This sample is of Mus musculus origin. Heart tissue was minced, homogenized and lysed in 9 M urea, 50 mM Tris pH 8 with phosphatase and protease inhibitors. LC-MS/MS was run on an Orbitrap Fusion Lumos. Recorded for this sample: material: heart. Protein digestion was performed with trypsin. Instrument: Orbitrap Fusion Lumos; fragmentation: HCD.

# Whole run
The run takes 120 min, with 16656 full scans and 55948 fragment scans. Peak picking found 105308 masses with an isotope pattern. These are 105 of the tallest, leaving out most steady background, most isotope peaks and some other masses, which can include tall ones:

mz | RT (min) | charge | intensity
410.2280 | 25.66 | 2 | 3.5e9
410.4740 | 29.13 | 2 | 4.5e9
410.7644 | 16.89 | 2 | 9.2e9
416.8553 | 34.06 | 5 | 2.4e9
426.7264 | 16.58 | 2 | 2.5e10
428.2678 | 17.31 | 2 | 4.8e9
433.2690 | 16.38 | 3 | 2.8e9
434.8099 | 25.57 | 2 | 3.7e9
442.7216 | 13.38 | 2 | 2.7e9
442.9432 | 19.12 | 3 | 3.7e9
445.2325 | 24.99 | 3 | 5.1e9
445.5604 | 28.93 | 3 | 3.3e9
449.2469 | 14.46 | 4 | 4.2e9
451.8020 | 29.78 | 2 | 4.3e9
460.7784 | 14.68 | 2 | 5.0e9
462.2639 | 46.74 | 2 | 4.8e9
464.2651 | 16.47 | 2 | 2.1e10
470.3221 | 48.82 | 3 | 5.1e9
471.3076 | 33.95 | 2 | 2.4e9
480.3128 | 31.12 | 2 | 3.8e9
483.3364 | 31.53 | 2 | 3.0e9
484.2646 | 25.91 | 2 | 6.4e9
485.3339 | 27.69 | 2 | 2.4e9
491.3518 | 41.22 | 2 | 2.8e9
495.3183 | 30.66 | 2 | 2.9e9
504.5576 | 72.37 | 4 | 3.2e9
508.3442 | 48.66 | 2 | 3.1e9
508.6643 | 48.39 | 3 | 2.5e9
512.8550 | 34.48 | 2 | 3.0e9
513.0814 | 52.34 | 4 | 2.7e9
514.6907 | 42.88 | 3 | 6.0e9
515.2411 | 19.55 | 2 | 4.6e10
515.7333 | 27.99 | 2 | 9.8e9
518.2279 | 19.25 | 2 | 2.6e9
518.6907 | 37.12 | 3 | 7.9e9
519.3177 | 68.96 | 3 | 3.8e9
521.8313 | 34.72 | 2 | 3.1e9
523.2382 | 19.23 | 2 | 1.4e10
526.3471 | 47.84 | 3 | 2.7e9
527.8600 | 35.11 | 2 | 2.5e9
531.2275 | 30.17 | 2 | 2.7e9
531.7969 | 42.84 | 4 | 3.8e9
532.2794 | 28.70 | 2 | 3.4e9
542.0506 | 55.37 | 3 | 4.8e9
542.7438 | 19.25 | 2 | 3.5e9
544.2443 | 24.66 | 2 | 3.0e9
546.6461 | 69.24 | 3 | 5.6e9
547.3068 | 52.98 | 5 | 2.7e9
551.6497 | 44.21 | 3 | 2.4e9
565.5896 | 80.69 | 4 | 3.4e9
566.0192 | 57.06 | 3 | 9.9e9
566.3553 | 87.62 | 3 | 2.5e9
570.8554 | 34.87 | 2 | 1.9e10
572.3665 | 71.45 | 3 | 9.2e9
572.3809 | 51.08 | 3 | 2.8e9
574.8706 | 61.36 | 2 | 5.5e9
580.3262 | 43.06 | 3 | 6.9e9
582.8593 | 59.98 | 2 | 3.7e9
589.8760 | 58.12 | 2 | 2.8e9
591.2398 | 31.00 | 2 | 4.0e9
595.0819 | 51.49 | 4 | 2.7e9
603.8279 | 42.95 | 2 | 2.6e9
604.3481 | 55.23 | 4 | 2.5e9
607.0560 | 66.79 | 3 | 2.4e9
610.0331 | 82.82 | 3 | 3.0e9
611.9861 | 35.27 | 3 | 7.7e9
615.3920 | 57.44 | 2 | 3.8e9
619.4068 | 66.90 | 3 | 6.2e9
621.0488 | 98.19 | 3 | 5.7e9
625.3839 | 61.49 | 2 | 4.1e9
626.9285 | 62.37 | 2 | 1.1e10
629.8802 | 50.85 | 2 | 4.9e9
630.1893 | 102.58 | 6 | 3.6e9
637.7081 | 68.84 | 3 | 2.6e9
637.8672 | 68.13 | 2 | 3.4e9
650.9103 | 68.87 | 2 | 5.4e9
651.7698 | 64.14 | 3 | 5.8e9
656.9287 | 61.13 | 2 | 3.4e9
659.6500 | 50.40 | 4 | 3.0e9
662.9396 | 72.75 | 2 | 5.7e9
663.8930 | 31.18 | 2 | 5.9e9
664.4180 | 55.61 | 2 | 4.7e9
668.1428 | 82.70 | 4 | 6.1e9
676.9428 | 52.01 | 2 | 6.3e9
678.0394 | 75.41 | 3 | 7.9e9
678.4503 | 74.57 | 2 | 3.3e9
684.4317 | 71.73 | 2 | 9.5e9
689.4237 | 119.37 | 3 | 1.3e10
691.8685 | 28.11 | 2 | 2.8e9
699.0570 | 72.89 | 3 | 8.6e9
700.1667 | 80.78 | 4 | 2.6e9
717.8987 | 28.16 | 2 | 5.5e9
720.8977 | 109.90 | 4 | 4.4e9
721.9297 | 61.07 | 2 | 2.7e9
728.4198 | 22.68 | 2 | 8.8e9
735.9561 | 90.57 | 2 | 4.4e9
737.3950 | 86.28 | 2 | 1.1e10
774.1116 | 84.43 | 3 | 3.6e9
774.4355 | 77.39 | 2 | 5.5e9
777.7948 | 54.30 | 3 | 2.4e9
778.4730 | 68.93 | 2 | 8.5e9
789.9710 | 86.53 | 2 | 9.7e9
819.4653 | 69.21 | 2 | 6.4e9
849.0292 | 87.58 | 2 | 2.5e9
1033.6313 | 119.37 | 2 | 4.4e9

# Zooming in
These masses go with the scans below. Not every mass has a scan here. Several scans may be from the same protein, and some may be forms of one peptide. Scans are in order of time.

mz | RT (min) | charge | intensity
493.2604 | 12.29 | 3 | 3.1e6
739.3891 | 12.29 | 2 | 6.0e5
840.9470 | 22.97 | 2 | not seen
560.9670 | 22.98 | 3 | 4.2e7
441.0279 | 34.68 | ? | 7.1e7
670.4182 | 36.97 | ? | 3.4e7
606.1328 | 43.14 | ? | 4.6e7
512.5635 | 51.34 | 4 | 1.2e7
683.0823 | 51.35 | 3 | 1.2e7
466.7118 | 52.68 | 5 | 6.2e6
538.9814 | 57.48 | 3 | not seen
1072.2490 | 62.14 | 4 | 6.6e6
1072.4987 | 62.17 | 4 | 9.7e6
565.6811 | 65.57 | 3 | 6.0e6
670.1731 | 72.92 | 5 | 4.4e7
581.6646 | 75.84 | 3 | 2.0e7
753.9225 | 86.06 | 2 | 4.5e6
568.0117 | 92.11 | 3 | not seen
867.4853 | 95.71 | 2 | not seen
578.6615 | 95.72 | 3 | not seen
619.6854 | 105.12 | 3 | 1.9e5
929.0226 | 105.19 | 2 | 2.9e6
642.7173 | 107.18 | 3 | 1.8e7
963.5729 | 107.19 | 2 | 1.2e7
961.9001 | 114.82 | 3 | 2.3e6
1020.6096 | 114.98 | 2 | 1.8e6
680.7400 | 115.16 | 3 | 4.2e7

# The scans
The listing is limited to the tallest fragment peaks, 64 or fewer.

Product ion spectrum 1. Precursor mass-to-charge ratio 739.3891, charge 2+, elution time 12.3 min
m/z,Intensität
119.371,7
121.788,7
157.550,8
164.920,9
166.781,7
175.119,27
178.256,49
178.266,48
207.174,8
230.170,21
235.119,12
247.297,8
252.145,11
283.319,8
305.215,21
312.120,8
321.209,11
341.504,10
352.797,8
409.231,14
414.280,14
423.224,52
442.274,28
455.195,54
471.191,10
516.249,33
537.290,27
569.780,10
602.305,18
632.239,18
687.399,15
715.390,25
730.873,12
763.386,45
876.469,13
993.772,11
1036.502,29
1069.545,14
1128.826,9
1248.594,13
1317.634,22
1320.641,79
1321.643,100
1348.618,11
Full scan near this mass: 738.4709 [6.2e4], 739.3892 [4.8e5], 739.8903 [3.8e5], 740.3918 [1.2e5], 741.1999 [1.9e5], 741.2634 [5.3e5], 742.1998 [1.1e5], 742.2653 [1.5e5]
Marked peaks:
y1+: 175.119
y3+: 409.231
y5+: 537.290
y7+: 763.386
y8+: 876.469
y9+: 1036.502
b1+: 442.274
b2+: 602.305
b3+: 715.390
b7+: 1069.545
a1+: 414.280
a3+: 687.399
p-NH3++: 730.873
whole tag: 305.215
What it could be:
#1 [TMTpro]-HC[Carbamidomethyl]LPEGAPHR, probability 99%
Protein: Nidogen-2 (Nid2, O88322)

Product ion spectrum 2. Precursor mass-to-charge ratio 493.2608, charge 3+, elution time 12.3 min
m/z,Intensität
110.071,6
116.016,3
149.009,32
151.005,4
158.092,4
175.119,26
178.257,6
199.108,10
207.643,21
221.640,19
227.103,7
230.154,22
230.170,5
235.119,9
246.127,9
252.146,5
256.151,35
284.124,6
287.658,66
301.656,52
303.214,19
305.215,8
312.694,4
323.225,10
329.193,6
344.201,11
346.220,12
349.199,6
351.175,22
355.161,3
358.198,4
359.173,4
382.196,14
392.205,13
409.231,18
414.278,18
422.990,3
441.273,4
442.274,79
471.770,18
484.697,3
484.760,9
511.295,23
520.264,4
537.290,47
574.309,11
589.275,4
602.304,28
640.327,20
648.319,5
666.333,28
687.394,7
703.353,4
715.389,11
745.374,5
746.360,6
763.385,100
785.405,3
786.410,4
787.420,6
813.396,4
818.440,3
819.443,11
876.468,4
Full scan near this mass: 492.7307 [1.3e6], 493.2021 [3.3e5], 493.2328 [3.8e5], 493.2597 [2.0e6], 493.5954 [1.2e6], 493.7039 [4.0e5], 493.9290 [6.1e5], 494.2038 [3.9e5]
The same neutral mass as scan 1, in a different charge state and at about the same time. The peaks in common include scan 1's b1+, b2+, b3+, y1+, y3+, y5+, y7+ and y8+.
Marked peaks:
y1+: 175.119
y3+: 409.231
y5+: 537.290
y6+: 666.333
y7+: 763.385
y7++: 382.196
y8+: 876.468
b1+: 442.274
b1++: 221.640
b2+: 602.304
b2++: 301.656
b3+: 715.389
b3++: 358.198
y1-NH3+: 158.092
y3-NH3+: 392.205
y5-NH3+: 520.264
y6-H2O+: 648.319
y7-H2O+: 745.374
y7-NH3+: 746.360
a1+: 414.278
a2+: 574.309
a3+: 687.394
internal-PE-CO: 199.108
internal-PE: 227.103
internal-PH: 235.119
internal-PEG: 284.124
internal-PEGA: 355.161
internal-PEGAPH: 589.275
imm H: 110.071
whole tag: 305.215
What it could be:
#1 [TMTpro]-HC[Carbamidomethyl]LPEGAPHR, probability 99%
Protein: Nidogen-2 (Nid2, O88322)

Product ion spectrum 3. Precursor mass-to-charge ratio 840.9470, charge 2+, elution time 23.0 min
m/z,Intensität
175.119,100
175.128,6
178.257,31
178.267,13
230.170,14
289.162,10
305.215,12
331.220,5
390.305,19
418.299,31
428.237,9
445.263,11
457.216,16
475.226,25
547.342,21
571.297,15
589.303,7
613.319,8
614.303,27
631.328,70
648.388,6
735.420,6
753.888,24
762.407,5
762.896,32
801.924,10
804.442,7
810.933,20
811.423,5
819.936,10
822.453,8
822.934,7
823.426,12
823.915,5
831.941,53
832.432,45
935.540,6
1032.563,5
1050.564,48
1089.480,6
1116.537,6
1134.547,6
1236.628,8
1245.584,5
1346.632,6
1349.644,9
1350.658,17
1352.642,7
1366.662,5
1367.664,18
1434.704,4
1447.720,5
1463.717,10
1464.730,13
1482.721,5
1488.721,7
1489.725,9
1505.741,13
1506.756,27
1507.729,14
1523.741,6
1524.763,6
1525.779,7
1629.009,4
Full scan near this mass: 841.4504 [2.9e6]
Marked peaks:
y1+: 175.119
y2+: 331.220
y3+: 445.263
y5+: 631.328
y10+: 1134.547
b1+: 418.299
b2+: 547.342
b3+: 648.388
b4+: 735.420
b5+: 822.453
b6+: 935.540
b7+: 1050.564
b9+: 1236.628
b10+: 1350.658
b11++: 753.888
y3-NH3+: 428.237
y5-H2O+: 613.319
y5-NH3+: 614.303
y10-H2O+: 1116.537
y11-H2O+: 1245.584
b5-H2O+: 804.442
a1+: 390.305
p-H2O++: 831.941
p-NH3++: 832.432
internal-GENR: 457.216
whole tag: 305.215
What it could be:
#1 [TMTpro]-IETSSLDGENRR, probability 99%
Protein: Nidogen-2 (Nid2, O88322)

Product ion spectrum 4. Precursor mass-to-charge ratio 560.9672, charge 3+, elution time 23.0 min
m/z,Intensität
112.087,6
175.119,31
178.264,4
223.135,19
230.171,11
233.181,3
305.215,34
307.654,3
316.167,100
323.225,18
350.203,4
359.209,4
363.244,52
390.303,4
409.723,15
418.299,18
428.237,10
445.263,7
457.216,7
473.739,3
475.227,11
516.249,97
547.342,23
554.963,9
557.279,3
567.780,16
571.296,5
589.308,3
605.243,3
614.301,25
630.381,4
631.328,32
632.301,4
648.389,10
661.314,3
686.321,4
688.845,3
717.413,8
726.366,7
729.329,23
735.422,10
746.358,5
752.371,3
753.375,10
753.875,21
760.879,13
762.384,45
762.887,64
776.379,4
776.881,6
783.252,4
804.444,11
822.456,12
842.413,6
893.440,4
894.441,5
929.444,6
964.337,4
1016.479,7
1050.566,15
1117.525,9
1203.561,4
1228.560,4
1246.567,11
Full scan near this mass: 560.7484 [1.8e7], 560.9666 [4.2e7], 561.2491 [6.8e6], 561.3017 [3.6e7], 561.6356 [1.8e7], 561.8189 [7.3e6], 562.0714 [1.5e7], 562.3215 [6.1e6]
Same neutral mass as scan 3, in a different charge state and at about the same time. The peaks in common include that scan's b2+, b3+, b4+, b5+, b7+, y1+, y3+ and y5+.
Marked peaks:
y1+: 175.119
y3+: 445.263
y3++: 223.135
y5+: 631.328
y5++: 316.167
y6+: 746.358
y8++: 473.739
y10++: 567.780
y11++: 632.301
b1+: 418.299
b2+: 547.342
b3+: 648.389
b4+: 735.422
b5+: 822.456
b7+: 1050.566
y3-NH3+: 428.237
y4-NH3+: 557.279
y5-NH3+: 614.301
y5-NH3++: 307.654
y6-NH3+: 729.329
y7-NH3+: 842.413
y8-NH3+: 929.444
y9-NH3+: 1016.479
y10-NH3+: 1117.525
y11-NH3+: 1246.567
b3-H2O+: 630.381
b4-H2O+: 717.413
b5-H2O+: 804.444
a1+: 390.303
p-H2O+++: 554.963
internal-GENR: 457.216
imm R-NH3: 112.087
whole tag: 305.215
What it could be:
#1 [TMTpro]-IETSSLDGENRR, probability 99%
Protein: Nidogen-2 (Nid2, O88322)

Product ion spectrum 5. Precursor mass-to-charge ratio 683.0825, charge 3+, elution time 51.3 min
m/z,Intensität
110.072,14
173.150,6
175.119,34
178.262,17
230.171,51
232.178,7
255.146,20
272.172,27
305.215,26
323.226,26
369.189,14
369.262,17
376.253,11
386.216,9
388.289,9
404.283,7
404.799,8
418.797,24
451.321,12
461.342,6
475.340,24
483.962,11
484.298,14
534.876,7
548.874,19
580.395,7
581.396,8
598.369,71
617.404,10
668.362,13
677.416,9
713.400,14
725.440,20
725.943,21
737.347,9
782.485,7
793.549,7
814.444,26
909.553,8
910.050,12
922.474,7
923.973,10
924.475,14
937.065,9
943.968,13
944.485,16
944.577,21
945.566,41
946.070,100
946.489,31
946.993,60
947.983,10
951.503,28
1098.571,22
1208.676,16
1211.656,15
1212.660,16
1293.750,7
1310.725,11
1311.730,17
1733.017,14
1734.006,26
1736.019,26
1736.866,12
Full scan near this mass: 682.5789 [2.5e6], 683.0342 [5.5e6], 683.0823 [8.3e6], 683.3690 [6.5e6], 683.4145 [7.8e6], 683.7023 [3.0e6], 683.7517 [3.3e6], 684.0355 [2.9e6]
Marked peaks:
y1+: 175.119
y2+: 272.172
y3+: 386.216
y5+: 598.369
y6+: 713.400
y7+: 814.444
y8+: 951.503
y9+: 1098.571
y10+: 1211.656
y11+: 1310.725
b1++: 369.262
b2++: 418.797
b3++: 475.340
b4++: 548.874
b5++: 617.404
b7++: 725.440
b11++: 937.065
y2-NH3+: 255.146
y3-NH3+: 369.189
imm H: 110.072
whole tag: 305.215
b7++ isotope: 725.943
y10+ isotope: 1212.660
y11+ isotope: 1311.730
What it could be:
#1 [TMTpro]-K[TMTpro]VLFHTDLVNPR, probability 99%
Protein: Nidogen-2 (Nid2, O88322)

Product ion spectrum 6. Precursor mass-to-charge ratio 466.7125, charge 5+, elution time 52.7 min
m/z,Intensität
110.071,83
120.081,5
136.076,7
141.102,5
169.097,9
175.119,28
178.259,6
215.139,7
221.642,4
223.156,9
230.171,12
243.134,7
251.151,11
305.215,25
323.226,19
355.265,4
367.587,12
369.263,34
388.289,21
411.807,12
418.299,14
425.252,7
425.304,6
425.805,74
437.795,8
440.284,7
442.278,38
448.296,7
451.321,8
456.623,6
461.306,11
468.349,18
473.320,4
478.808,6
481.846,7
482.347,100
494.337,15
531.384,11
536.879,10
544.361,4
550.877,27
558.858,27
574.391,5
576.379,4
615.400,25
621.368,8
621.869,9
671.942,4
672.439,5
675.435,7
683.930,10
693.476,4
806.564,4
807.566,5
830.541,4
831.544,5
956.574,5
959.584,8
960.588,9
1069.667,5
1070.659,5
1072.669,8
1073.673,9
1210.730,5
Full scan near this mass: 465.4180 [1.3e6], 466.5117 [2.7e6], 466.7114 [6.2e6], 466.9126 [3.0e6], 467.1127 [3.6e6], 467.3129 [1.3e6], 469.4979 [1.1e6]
Marked peaks:
y1+: 175.119
y4+: 442.278
y4++: 221.642
y5++: 437.795
y6++: 494.337
y7++: 558.858
y8++: 615.400
y9++: 683.930
b1++: 369.263
b2++: 425.805
b3++: 482.347
b4++: 550.877
b4+++: 367.587
b6++: 671.942
b6+++: 448.296
y4-NH3+: 425.252
internal-PA-CO: 141.102
internal-PA: 169.097
internal-LE-CO: 215.139
internal-IH-CO: 223.156
internal-LE: 243.134
internal-IH: 251.151
internal-EIK[TMTpro]: 675.435
imm H: 110.071
whole tag: 305.215
b6++ isotope: 672.439
What it could be:
#1 [TMTpro]-K[TMTpro]LIHLEIK[TMTpro]PAVR, probability 99%
Protein: Dual specificity mitogen-activated protein kinase kinase 2 (Map2k2, Q63932)

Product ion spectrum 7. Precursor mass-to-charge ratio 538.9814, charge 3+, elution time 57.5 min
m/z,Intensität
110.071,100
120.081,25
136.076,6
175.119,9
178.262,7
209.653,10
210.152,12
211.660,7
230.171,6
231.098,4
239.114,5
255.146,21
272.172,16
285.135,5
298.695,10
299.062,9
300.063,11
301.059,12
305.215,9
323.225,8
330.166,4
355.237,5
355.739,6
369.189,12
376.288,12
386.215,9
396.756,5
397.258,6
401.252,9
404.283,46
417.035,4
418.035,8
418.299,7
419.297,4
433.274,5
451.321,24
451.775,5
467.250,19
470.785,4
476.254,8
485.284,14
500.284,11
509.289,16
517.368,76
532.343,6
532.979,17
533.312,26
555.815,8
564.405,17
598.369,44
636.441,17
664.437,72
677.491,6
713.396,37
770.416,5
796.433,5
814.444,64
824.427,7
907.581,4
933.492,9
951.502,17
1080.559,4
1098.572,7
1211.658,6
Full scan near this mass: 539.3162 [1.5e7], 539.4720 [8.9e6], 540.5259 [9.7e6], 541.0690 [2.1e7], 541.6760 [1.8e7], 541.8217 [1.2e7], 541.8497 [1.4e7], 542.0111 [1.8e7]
Compared with scan 5, this peptide measures about 432.30 Da lighter. Shared peaks include that scan's y2+, y3+, y5+, y6+, y7+, y8+, y9+ and y10+. Moved by the same mass, divided by the ion's charge: scan 5's b5++ to 401.252 (b4++ here), b7++ to 509.289 (b6++ here).
Marked peaks:
y1+: 175.119
y2+: 272.172
y3+: 386.215
y4+: 485.284
y5+: 598.369
y6+: 713.396
y7+: 814.444
y8+: 951.502
y8++: 476.254
y9+: 1098.572
y10+: 1211.658
b1+: 404.283
b2+: 517.368
b3+: 664.437
b4++: 401.252
b5++: 451.775
b6++: 509.289
y2-NH3+: 255.146
y3-NH3+: 369.189
y7-H2O+: 796.433
y8-H2O+: 933.492
y8-H2O++: 467.250
y9-H2O+: 1080.559
b6-H2O++: 500.284
a1+: 376.288
a3+: 636.441
p-H2O+++: 532.979
internal-HT: 239.114
internal-FH: 285.135
internal-TDL: 330.166
imm H: 110.071
imm F: 120.081
whole tag: 305.215
p-H2O+++ isotope: 533.312
What it could be:
#1 [TMTpro]-VLFHTDLVNPR, probability 99%
Protein: Nidogen-2 (Nid2, O88322)

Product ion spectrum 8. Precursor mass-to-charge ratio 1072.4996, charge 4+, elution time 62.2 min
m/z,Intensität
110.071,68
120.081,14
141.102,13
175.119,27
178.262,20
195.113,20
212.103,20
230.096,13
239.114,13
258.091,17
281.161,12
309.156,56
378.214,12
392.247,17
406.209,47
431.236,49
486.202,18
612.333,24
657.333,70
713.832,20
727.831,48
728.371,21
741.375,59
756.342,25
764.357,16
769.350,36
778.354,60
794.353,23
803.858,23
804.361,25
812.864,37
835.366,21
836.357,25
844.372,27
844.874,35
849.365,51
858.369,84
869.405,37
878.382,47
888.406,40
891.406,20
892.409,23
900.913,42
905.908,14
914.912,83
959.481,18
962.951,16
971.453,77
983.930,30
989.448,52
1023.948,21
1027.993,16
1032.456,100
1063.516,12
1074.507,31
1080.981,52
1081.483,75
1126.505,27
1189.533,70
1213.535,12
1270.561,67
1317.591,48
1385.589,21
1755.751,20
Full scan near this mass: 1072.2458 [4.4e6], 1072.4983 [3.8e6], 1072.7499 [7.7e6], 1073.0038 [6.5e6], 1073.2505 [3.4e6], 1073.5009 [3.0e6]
Marked peaks:
y1+: 175.119
y4+: 431.236
y6+: 657.333
y7+: 728.371
y8+: 888.406
y9+: 989.448
y10+: 1126.505
y11+: 1213.535
y12+: 1270.561
y13+: 1385.589
y16+: 1755.751
y16++: 878.382
y18++: 983.930
y19++: 1032.456
y20++: 1080.981
b1+: 392.247
b3+: 612.333
b4+: 741.375
b6+: 959.481
b7+: 1074.507
b8+: 1189.533
b9+: 1317.591
b10++: 727.831
b11++: 778.354
b12++: 858.369
b13++: 914.912
b14++: 971.453
b15++: 1027.993
b16++: 1063.516
y19-NH3++: 1023.948
b11-H2O++: 769.350
b12-H2O++: 849.365
b13-H2O++: 905.908
internal-PP: 195.113
internal-PN: 212.103
internal-PC[Carbamidomethyl]-CO: 230.096
internal-HT: 239.114
internal-PC[Carbamidomethyl]: 258.091
internal-PPN: 309.156
internal-PPPN: 406.209
internal-PC[Carbamidomethyl]LD: 486.202
imm H: 110.071
imm F: 120.081
y20++ isotope: 1081.483
What it could be:
#1 [TMTpro]-SGYEFADDQHTC[Carbamidomethyl]ILIAPPPNPC[Carbamidomethyl]LDGSHTC[Carbamidomethyl]APEGQAR at M+1, probability 99%
Protein: Nidogen-2 (Nid2, O88322)

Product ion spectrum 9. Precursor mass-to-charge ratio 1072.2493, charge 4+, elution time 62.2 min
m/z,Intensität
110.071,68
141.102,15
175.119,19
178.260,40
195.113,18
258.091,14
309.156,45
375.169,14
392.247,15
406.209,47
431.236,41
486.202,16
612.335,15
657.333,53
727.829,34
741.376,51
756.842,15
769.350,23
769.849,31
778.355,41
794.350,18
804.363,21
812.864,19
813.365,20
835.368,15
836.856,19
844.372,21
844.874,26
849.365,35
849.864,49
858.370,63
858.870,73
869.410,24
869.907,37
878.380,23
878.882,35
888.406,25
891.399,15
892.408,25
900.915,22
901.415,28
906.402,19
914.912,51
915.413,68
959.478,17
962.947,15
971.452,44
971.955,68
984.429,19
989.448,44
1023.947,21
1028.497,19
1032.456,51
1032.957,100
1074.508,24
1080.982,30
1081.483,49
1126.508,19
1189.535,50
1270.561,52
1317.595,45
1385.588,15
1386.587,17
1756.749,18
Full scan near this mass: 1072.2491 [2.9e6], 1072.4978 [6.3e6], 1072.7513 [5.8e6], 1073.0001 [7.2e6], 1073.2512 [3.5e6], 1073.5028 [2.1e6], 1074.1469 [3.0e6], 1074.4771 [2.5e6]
Marked peaks:
y1+: 175.119
y4+: 431.236
y6+: 657.333
y8+: 888.406
y9+: 989.448
y10+: 1126.508
y12+: 1270.561
y13+: 1385.588
y16++: 878.380
y19++: 1032.456
y20++: 1080.982
b1+: 392.247
b3+: 612.335
b4+: 741.376
b6+: 959.478
b7+: 1074.508
b8+: 1189.535
b9+: 1317.595
b10++: 727.829
b11++: 778.355
b12++: 858.370
b13++: 914.912
b14++: 971.452
y19-NH3++: 1023.947
b11-H2O++: 769.350
b12-H2O++: 849.365
b12-NH3++: 849.864
b13-NH3++: 906.402
b14-NH3++: 962.947
internal-PP: 195.113
internal-PC[Carbamidomethyl]: 258.091
internal-PPN: 309.156
internal-TC[Carbamidomethyl]I: 375.169
internal-PPPN: 406.209
internal-PC[Carbamidomethyl]LD: 486.202
imm H: 110.071
b11-H2O++ isotope: 769.849
b12++ isotope: 858.870
y16++ isotope: 878.882
b13++ isotope: 915.413
b14++ isotope: 971.955
y19++ isotope: 1032.957
y20++ isotope: 1081.483
y13+ isotope: 1386.587
What it could be:
#1 [TMTpro]-SGYEFADDQHTC[Carbamidomethyl]ILIAPPPNPC[Carbamidomethyl]LDGSHTC[Carbamidomethyl]APEGQAR, probability 99%
Protein: Nidogen-2 (Nid2, O88322)

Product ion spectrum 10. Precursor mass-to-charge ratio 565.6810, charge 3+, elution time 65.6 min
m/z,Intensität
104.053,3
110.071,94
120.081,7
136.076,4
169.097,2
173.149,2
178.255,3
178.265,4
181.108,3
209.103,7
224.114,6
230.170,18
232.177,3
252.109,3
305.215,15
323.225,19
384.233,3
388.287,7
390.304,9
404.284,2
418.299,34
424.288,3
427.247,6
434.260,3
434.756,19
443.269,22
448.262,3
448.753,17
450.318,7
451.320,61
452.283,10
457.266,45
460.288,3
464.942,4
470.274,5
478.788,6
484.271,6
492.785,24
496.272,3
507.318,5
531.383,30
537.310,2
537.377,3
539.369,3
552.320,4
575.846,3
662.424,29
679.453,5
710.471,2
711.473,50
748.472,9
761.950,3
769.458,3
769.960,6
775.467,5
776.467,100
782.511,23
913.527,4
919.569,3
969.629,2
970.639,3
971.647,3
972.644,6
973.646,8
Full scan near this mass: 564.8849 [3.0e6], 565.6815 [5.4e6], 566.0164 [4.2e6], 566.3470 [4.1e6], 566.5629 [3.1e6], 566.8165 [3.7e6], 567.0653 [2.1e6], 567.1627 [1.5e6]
Marked peaks:
y1+: 451.320
y3+: 711.473
y4+: 782.511
y5+: 919.569
y5++: 460.288
b1+: 418.299
b2+: 531.383
b3+: 662.424
b4+: 776.467
b5+: 913.527
b5++: 457.266
b6++: 492.785
b5-H2O++: 448.262
b5-NH3++: 448.753
b6-NH3++: 484.271
a1+: 390.304
a4+: 748.472
internal-HA-CO: 181.108
internal-HA: 209.103
internal-NH-CO: 224.114
internal-NH: 252.109
imm M: 104.053
imm H: 110.071
imm F: 120.081
whole tag: 305.215
What it could be:
#1 [TMTpro]-LLMNHAFIK[TMTpro], probability 99%
Protein: Dual specificity mitogen-activated protein kinase kinase 2 (Map2k2, Q63932)

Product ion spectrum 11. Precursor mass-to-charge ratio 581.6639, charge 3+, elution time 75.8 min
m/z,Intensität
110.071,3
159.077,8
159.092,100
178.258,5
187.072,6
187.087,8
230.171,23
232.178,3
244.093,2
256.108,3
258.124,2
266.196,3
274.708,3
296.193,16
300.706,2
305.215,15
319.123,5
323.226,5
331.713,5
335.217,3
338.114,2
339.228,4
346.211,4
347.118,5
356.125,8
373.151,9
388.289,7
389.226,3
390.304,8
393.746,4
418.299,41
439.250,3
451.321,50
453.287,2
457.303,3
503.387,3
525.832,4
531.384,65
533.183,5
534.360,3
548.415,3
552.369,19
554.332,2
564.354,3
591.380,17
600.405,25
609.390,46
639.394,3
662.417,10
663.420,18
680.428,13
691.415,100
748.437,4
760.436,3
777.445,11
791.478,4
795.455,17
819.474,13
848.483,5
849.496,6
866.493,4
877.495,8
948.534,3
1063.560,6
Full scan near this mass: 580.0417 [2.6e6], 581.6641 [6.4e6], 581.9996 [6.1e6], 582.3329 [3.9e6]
Marked peaks:
y1+: 451.321
y2+: 552.369
y3+: 609.390
y4+: 680.428
y5+: 795.455
y6+: 866.493
b1+: 418.299
b2+: 531.384
b3+: 691.415
b4+: 877.495
b5+: 948.534
b6+: 1063.560
y2-H2O+: 534.360
y3-H2O+: 591.380
y3-H2O++: 296.193
y4-H2O+: 662.417
y4-H2O++: 331.713
y5-H2O+: 777.445
y5-H2O++: 389.226
y6-H2O+: 848.483
a1+: 390.304
a2+: 503.387
a3+: 663.420
a4+: 849.496
internal-GT: 159.077
internal-AD: 187.072
internal-DAG: 244.093
internal-WA: 258.124
internal-C[Carbamidomethyl]W-CO: 319.123
internal-C[Carbamidomethyl]W: 347.118
internal-WAD: 373.151
internal-C[Carbamidomethyl]WAD: 533.183
imm W: 159.092
whole tag: 305.215
What it could be:
#1 [TMTpro]-LLC[Carbamidomethyl]WADAGTK[TMTpro], probability 99%
Protein: Nidogen-2 (Nid2, O88322)

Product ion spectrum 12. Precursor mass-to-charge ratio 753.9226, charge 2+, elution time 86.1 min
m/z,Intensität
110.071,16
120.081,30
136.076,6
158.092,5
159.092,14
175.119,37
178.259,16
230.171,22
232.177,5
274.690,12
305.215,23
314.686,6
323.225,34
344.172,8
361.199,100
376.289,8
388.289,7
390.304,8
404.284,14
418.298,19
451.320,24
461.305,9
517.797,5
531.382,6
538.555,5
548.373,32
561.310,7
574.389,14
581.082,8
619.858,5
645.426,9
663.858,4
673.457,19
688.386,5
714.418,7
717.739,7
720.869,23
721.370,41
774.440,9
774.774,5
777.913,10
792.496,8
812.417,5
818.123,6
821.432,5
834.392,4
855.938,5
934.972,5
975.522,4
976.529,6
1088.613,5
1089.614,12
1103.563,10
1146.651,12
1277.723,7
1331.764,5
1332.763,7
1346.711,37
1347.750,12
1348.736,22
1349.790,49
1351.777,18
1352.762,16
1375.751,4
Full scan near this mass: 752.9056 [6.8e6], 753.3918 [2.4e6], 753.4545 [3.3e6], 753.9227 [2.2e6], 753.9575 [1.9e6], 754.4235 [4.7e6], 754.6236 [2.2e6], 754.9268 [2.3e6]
Marked peaks:
y1+: 175.119
y2+: 361.199
y6+: 834.392
y9+: 1103.563
b1+: 404.284
b2+: 461.305
b3+: 574.389
b4+: 673.457
b8+: 1146.651
y1-NH3+: 158.092
y2-NH3+: 344.172
a1+: 376.289
imm W: 159.092
whole tag: 305.215
What it could be:
#1 [TMTpro]-VGLVWATDWR, probability 99%
Protein: Cytochrome b-c1 complex subunit 10 (Uqcr11, Q9CPX8)

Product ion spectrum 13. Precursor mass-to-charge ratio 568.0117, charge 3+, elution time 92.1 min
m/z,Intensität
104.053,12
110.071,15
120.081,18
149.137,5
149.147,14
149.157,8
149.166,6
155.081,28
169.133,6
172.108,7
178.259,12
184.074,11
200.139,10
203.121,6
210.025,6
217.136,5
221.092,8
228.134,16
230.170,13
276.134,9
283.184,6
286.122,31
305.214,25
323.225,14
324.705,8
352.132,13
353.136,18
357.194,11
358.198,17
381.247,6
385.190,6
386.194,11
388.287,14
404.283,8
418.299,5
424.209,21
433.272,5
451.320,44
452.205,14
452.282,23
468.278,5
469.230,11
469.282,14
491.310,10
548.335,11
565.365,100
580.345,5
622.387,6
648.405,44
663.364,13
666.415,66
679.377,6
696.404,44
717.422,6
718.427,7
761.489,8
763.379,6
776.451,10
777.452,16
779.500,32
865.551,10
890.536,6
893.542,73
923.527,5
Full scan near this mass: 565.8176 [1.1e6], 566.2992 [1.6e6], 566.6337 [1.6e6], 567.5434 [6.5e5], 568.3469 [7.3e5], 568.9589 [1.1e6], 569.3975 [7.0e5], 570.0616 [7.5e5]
Marked peaks:
y1+: 451.320
y2++: 283.184
y3+: 696.404
y5+: 923.527
b1+: 452.282
b2+: 565.365
b3+: 666.415
b4+: 779.500
b5+: 893.542
y2-NH3+: 548.335
y3-NH3+: 679.377
b3-H2O+: 648.405
b4-H2O+: 761.489
a5+: 865.551
internal-LN-CO: 200.139
internal-LN: 228.134
imm M: 104.053
imm F: 120.081
whole tag: 305.214
What it could be:
#1 [TMTpro]-FLTLNIMNK[TMTpro], probability 99%
Protein: Prolyl endopeptidase-like (Prepl, Q8C167)

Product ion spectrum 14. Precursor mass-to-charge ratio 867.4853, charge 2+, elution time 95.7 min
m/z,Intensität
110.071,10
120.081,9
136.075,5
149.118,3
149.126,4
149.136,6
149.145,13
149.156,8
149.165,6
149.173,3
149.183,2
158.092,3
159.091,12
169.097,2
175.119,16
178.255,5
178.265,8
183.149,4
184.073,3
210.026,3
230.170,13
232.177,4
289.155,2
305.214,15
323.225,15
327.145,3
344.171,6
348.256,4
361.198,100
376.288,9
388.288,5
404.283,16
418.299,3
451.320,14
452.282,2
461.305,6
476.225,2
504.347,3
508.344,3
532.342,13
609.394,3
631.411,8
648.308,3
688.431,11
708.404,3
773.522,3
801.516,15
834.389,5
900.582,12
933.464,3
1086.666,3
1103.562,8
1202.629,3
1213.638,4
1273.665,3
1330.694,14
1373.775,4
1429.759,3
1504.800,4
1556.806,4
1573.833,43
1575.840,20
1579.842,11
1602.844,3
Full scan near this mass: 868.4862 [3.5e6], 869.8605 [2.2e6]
Compared with scan 12, this peptide measures about 227.13 Da heavier. Recurring here: that scan's b1+, b2+, y1+, y2+, y6+ and y9+. Moved by the same mass: that scan's b3+ to 801.516 (b6+ here), b4+ to 900.582 (b7+ here), b8+ to 1373.775 (b11+ here).
Marked peaks:
y1+: 175.119
y2+: 361.198
y3+: 476.225
y5+: 648.308
y6+: 834.389
y7+: 933.464
y9+: 1103.562
y10+: 1202.629
y11+: 1273.665
y12+: 1330.694
b1+: 404.283
b2+: 461.305
b3+: 532.342
b4+: 631.411
b5+: 688.431
b6+: 801.516
b7+: 900.582
b8+: 1086.666
b11+: 1373.775
y1-NH3+: 158.092
y2-NH3+: 344.171
a1+: 376.288
a3+: 504.347
a6+: 773.522
imm W: 159.091
whole tag: 305.214
What it could be:
#1 [TMTpro]-VGAVGLVWATDWR, probability 99%
Protein: Cytochrome b-c1 complex subunit 10 (Uqcr11, Q9CPX8)

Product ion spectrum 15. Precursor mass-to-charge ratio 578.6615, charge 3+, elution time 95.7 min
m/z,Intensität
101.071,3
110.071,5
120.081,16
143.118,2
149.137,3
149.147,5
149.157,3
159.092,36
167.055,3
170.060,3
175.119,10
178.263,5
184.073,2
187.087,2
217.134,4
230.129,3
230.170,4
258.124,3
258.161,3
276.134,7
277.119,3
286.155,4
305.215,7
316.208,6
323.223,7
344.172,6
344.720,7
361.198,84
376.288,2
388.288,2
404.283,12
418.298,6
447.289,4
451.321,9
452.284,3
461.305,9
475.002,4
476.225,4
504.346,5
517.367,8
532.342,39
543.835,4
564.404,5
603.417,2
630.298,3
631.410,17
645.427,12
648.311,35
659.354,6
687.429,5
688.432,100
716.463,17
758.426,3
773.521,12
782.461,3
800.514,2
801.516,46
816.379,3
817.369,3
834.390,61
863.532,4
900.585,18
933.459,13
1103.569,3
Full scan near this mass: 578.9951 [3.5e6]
Same neutral mass as scan 14, at another charge and at about the same time. Recurring here: scan 14's b7+, y1+, y2+, y3+, y5+, y6+, y7+ and y9+.
Marked peaks:
y1+: 175.119
y2+: 361.198
y3+: 476.225
y5+: 648.311
y6+: 834.390
y7+: 933.459
y9+: 1103.569
b1+: 404.283
b2+: 461.305
b3+: 532.342
b4+: 631.410
b5+: 688.432
b6+: 801.516
b7+: 900.585
y2-NH3+: 344.172
y5-H2O+: 630.298
y6-H2O+: 816.379
y6-NH3+: 817.369
a1+: 376.288
a3+: 504.346
a4+: 603.417
a6+: 773.521
internal-WA-CO: 230.129
internal-WA: 258.124
internal-VW-CO: 258.161
internal-VW: 286.155
imm W: 159.092
whole tag: 305.215
What it could be:
#1 [TMTpro]-VGAVGLVWATDWR, probability 99%
Protein: Cytochrome b-c1 complex subunit 10 (Uqcr11, Q9CPX8)

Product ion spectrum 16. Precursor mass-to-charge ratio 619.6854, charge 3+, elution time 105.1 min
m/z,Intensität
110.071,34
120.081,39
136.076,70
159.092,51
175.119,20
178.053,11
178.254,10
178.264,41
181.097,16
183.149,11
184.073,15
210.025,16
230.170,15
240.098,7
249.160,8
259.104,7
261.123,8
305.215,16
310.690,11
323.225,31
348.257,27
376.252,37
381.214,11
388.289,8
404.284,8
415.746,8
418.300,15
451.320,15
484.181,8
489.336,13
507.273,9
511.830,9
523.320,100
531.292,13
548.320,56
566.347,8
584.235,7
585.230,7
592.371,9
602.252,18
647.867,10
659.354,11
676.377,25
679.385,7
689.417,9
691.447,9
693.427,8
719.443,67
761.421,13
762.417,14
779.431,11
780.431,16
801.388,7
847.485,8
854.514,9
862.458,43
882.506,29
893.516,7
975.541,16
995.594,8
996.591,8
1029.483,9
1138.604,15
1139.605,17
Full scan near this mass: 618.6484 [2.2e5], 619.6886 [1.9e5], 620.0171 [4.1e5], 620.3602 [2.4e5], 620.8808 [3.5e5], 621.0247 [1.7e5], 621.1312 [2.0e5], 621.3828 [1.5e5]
Marked peaks:
y1+: 175.119
y4+: 548.320
y5+: 676.377
y6+: 862.458
y7+: 975.541
y8+: 1138.604
b1+: 376.252
b2+: 523.320
b4+: 719.443
b5+: 882.506
b6+: 995.594
y4-NH3+: 531.292
y5-NH3+: 659.354
a1+: 348.257
a4+: 691.447
a5+: 854.514
internal-PY: 261.123
imm F: 120.081
imm Y: 136.076
imm W: 159.092
whole tag: 305.215
b6+ isotope: 996.591
y8+ isotope: 1139.605
What it could be:
#1 [TMTpro]-AFPVYLWQPYLR, probability 99%
Protein: Protein Niban 1 (Niban1, Q3UW53)

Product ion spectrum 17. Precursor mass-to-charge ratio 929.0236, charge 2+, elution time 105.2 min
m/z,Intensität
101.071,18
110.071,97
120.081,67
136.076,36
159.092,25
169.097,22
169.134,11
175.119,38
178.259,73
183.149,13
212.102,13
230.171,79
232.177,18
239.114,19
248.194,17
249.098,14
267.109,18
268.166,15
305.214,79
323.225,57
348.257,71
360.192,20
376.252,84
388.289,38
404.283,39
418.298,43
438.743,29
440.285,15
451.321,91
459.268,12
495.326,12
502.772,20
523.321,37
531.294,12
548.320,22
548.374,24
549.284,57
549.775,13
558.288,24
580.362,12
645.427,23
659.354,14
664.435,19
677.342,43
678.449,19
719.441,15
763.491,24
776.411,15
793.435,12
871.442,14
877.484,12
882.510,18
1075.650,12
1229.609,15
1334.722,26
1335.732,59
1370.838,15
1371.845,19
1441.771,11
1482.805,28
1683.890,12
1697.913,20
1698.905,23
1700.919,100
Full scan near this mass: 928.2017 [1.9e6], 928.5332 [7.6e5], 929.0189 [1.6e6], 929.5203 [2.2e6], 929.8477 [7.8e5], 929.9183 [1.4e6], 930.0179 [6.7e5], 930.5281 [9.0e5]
The same neutral mass as scan 16, at another charge and at about the same time. The peaks in common include scan 16's b1+, b2+, b4+, b5+, y1+ and y4+.
Marked peaks:
y1+: 175.119
y4+: 548.320
y10+: 1334.722
b1+: 376.252
b2+: 523.321
b4+: 719.441
b5+: 882.510
y4-NH3+: 531.294
y5-NH3+: 659.354
a1+: 348.257
a2+: 495.326
internal-PVY: 360.192
imm Q: 101.071
imm F: 120.081
imm Y: 136.076
imm W: 159.092
whole tag: 305.214
What it could be:
#1 [TMTpro]-AFPVYLWQPYLR, probability 99%
Protein: Protein Niban 1 (Niban1, Q3UW53)

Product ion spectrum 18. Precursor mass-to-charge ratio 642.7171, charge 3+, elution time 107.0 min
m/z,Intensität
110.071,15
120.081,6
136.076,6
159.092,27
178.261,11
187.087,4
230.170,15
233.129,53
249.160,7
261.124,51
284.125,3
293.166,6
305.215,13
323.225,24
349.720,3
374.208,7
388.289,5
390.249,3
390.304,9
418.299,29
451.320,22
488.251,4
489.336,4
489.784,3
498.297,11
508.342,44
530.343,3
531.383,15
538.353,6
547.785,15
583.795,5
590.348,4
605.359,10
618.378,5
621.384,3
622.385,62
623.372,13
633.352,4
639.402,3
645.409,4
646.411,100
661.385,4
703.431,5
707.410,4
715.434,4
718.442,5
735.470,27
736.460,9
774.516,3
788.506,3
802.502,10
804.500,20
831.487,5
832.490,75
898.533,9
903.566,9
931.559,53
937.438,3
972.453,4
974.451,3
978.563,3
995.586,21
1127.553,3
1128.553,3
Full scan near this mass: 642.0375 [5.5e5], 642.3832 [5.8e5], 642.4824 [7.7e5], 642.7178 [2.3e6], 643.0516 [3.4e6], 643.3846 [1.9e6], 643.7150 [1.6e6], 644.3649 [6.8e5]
Marked peaks:
y1+: 451.320
y2+: 508.342
y3+: 622.385
y4+: 735.470
y5+: 898.533
y6+: 995.586
y6++: 498.297
b1+: 418.299
b2+: 531.383
b3+: 646.411
b4+: 832.490
b5+: 931.559
y3-NH3+: 605.359
y4-NH3+: 718.442
y6-NH3+: 978.563
y6-NH3++: 489.784
a1+: 390.304
a4+: 804.500
a5+: 903.566
internal-PY-CO: 233.129
internal-PY: 261.124
internal-PYI: 374.208
internal-PYIN: 488.251
imm Y: 136.076
imm W: 159.092
whole tag: 305.215
What it could be:
#1 [TMTpro]-ILDWVPYINGK[TMTpro], probability 99%
Protein: Cytochrome b-c1 complex subunit 10 (Uqcr11, Q9CPX8)

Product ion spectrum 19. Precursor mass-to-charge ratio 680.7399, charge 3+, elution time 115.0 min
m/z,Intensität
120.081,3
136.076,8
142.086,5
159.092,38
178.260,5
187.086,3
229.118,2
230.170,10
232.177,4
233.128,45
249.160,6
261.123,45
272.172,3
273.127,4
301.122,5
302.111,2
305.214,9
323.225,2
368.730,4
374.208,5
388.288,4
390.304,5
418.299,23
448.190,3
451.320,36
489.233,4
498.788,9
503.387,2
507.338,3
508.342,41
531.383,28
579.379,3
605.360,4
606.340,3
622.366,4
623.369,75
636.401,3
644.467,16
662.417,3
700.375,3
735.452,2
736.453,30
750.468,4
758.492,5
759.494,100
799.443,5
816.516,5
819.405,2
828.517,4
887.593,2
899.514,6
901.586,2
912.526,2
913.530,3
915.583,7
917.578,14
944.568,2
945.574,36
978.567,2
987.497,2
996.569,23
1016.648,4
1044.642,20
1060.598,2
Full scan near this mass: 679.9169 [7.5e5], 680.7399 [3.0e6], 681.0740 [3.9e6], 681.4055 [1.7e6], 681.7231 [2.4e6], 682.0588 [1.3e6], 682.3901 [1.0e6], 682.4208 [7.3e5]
Relative to scan 18, the neutral mass is about 114.07 Da heavier. Shared peaks include that scan's b1+, b2+, y1+ and y2+. Shifted by that mass: that scan's y3+ to 736.453 (y4+ here).
Marked peaks:
y1+: 451.320
y2+: 508.342
y3+: 623.369
y4+: 736.453
y4++: 368.730
y5+: 899.514
y6+: 996.569
y6++: 498.788
b1+: 418.299
b2+: 531.383
b3+: 644.467
b4+: 759.494
b5+: 945.574
b6+: 1044.642
y3-H2O+: 605.360
y3-NH3+: 606.340
a1+: 390.304
a2+: 503.387
a5+: 917.578
a6+: 1016.648
internal-LD: 229.118
internal-PY-CO: 233.128
internal-PY: 261.123
internal-DW: 302.111
internal-PYI: 374.208
internal-PYIN[Deamidated]: 489.233
imm Y: 136.076
imm W: 159.092
whole tag: 305.214
What it could be:
#1 [TMTpro]-LILDWVPYIN[Deamidated]GK[TMTpro], probability 99%
Protein: Cytochrome b-c1 complex subunit 10 (Uqcr11, Q9CPX8)

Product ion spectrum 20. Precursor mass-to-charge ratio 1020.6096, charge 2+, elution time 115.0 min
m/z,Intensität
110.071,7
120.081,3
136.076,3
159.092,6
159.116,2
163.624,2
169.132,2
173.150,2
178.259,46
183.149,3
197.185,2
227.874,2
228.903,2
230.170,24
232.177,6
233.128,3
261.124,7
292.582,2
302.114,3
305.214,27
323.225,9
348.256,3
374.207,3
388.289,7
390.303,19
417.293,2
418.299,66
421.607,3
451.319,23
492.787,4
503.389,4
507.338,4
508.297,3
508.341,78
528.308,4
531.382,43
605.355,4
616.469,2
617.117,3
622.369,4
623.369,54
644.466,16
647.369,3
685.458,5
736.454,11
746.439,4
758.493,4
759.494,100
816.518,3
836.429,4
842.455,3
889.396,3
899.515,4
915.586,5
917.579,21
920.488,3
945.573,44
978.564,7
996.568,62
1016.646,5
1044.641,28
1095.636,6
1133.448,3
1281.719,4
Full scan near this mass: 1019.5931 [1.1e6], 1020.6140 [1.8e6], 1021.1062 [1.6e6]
Same neutral mass as scan 19, at another charge and at about the same time. Shared peaks include that scan's b5+, b6+, y1+, y2+, y3+, y4+, y5+ and y6+.
Marked peaks:
y1+: 451.319
y2+: 508.341
y3+: 623.369
y4+: 736.454
y5+: 899.515
y6+: 996.568
y7+: 1095.636
y8+: 1281.719
b1+: 418.299
b2+: 531.382
b3+: 644.466
b4+: 759.494
b5+: 945.573
b6+: 1044.641
y3-H2O+: 605.355
a1+: 390.303
a2+: 503.389
a3+: 616.469
a5+: 917.579
a6+: 1016.646
internal-PY-CO: 233.128
internal-PY: 261.124
internal-DW: 302.114
internal-PYI: 374.207
imm Y: 136.076
imm W: 159.092
whole tag: 305.214
What it could be:
#1 [TMTpro]-LILDWVPYIN[Deamidated]GK[TMTpro], probability 99%
Protein: Cytochrome b-c1 complex subunit 10 (Uqcr11, Q9CPX8)

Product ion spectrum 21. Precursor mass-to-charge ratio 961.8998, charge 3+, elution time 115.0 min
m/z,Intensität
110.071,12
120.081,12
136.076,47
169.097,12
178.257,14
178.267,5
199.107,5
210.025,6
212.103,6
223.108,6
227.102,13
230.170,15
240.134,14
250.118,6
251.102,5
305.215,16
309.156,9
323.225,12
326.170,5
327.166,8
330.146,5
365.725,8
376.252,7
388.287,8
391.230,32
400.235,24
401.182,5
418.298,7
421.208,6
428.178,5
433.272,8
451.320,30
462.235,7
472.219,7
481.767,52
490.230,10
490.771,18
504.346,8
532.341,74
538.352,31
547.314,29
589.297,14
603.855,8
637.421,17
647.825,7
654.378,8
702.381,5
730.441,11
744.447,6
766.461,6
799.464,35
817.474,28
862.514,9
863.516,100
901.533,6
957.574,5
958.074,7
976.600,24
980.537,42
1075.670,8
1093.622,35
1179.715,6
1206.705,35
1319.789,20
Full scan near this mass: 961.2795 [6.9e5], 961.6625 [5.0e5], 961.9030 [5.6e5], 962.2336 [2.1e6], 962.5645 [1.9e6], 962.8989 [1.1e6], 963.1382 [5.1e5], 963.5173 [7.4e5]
Marked peaks:
y1+: 451.320
y2+: 538.352
y3+: 637.421
y4+: 766.461
y5+: 863.516
y6+: 976.600
y7+: 1075.670
b1+: 376.252
b2+: 433.272
b3+: 532.341
b5+: 730.441
b6+: 817.474
b7+: 980.537
b8+: 1093.622
b9+: 1206.705
b10+: 1319.789
y9-H2O++: 654.378
b6-H2O+: 799.464
a3+: 504.346
internal-PA: 169.097
internal-PT: 199.107
internal-SY-CO: 223.108
internal-PE: 227.102
internal-PAA: 240.134
internal-SY: 251.102
internal-PEV: 326.170
internal-PAAS: 327.166
internal-ASYV: 421.208
internal-PAASY: 490.230
internal-PAASYV: 589.297
imm Y: 136.076
whole tag: 305.215
What it could be:
#1 [TMTpro]-AGVPTSYLLIPAASYVLPEVSK[TMTpro], probability 99%
Protein: Translation initiation factor eIF2B subunit delta (Eif2b4, Q61749)

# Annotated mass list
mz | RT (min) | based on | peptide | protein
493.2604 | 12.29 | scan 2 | [TMTpro]-HC[Carbamidomethyl]LPEGAPHR | Nid2
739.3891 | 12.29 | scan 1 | [TMTpro]-HC[Carbamidomethyl]LPEGAPHR | Nid2
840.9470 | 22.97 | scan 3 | [TMTpro]-IETSSLDGENRR | Nid2
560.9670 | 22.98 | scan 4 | [TMTpro]-IETSSLDGENRR | Nid2
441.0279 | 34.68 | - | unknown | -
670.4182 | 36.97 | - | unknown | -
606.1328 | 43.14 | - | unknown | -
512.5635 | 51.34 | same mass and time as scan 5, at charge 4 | [TMTpro]-K[TMTpro]VLFHTDLVNPR | Nid2
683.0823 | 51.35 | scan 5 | [TMTpro]-K[TMTpro]VLFHTDLVNPR | Nid2
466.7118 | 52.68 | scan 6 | [TMTpro]-K[TMTpro]LIHLEIK[TMTpro]PAVR | Map2k2
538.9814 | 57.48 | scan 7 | [TMTpro]-VLFHTDLVNPR | Nid2
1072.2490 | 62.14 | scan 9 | [TMTpro]-SGYEFADDQHTC[Carbamidomethyl]ILIAPPPNPC[Carbamidomethyl]LDGSHTC[Carbamidomethyl]APEGQAR | Nid2
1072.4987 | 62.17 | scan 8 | [TMTpro]-SGYEFADDQHTC[Carbamidomethyl]ILIAPPPNPC[Carbamidomethyl]LDGSHTC[Carbamidomethyl]APEGQAR at M+1 | Nid2
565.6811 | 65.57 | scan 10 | [TMTpro]-LLMNHAFIK[TMTpro] | Map2k2
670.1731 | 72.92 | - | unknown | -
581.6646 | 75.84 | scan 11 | [TMTpro]-LLC[Carbamidomethyl]WADAGTK[TMTpro] | Nid2
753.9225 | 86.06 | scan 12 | [TMTpro]-VGLVWATDWR | Uqcr11
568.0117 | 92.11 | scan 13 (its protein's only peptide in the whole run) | [TMTpro]-FLTLNIMNK[TMTpro] | Prepl (rests on one peptide)
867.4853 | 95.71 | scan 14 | [TMTpro]-VGAVGLVWATDWR | Uqcr11
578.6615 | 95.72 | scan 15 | [TMTpro]-VGAVGLVWATDWR | Uqcr11
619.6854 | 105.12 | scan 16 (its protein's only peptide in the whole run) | [TMTpro]-AFPVYLWQPYLR | Niban1 (rests on one peptide)
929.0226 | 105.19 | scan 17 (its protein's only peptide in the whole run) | [TMTpro]-AFPVYLWQPYLR | Niban1 (rests on one peptide)
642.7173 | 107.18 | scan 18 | [TMTpro]-ILDWVPYINGK[TMTpro] | Uqcr11
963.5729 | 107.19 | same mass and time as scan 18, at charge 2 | [TMTpro]-ILDWVPYINGK[TMTpro] | Uqcr11
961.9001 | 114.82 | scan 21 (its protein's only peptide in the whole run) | [TMTpro]-AGVPTSYLLIPAASYVLPEVSK[TMTpro] | Eif2b4 (rests on one peptide)
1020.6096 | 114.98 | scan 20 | [TMTpro]-LILDWVPYIN[Deamidated]GK[TMTpro] | Uqcr11
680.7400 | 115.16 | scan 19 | [TMTpro]-LILDWVPYIN[Deamidated]GK[TMTpro] | Uqcr11

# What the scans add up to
- Scans 1, 2, 3, 4, 5, 7, 8, 9 and 11: 6 peptides of Nidogen-2 (Nid2, O88322). These scans cover residues 545-554, 854-889, 1249-1260, 1283-1294 and 1315-1324 of its 1403 residues.
- Scans 6 and 10: 2 peptides of Dual specificity mitogen-activated protein kinase kinase 2 (Map2k2, Q63932). These scans cover residues 101-112 and 363-371 of its 401 residues.
- Scans 12, 14, 15, 18, 19 and 20: 4 peptides of Cytochrome b-c1 complex subunit 10 (Uqcr11, Q9CPX8). These scans cover residues 27-51 of its 56 residues.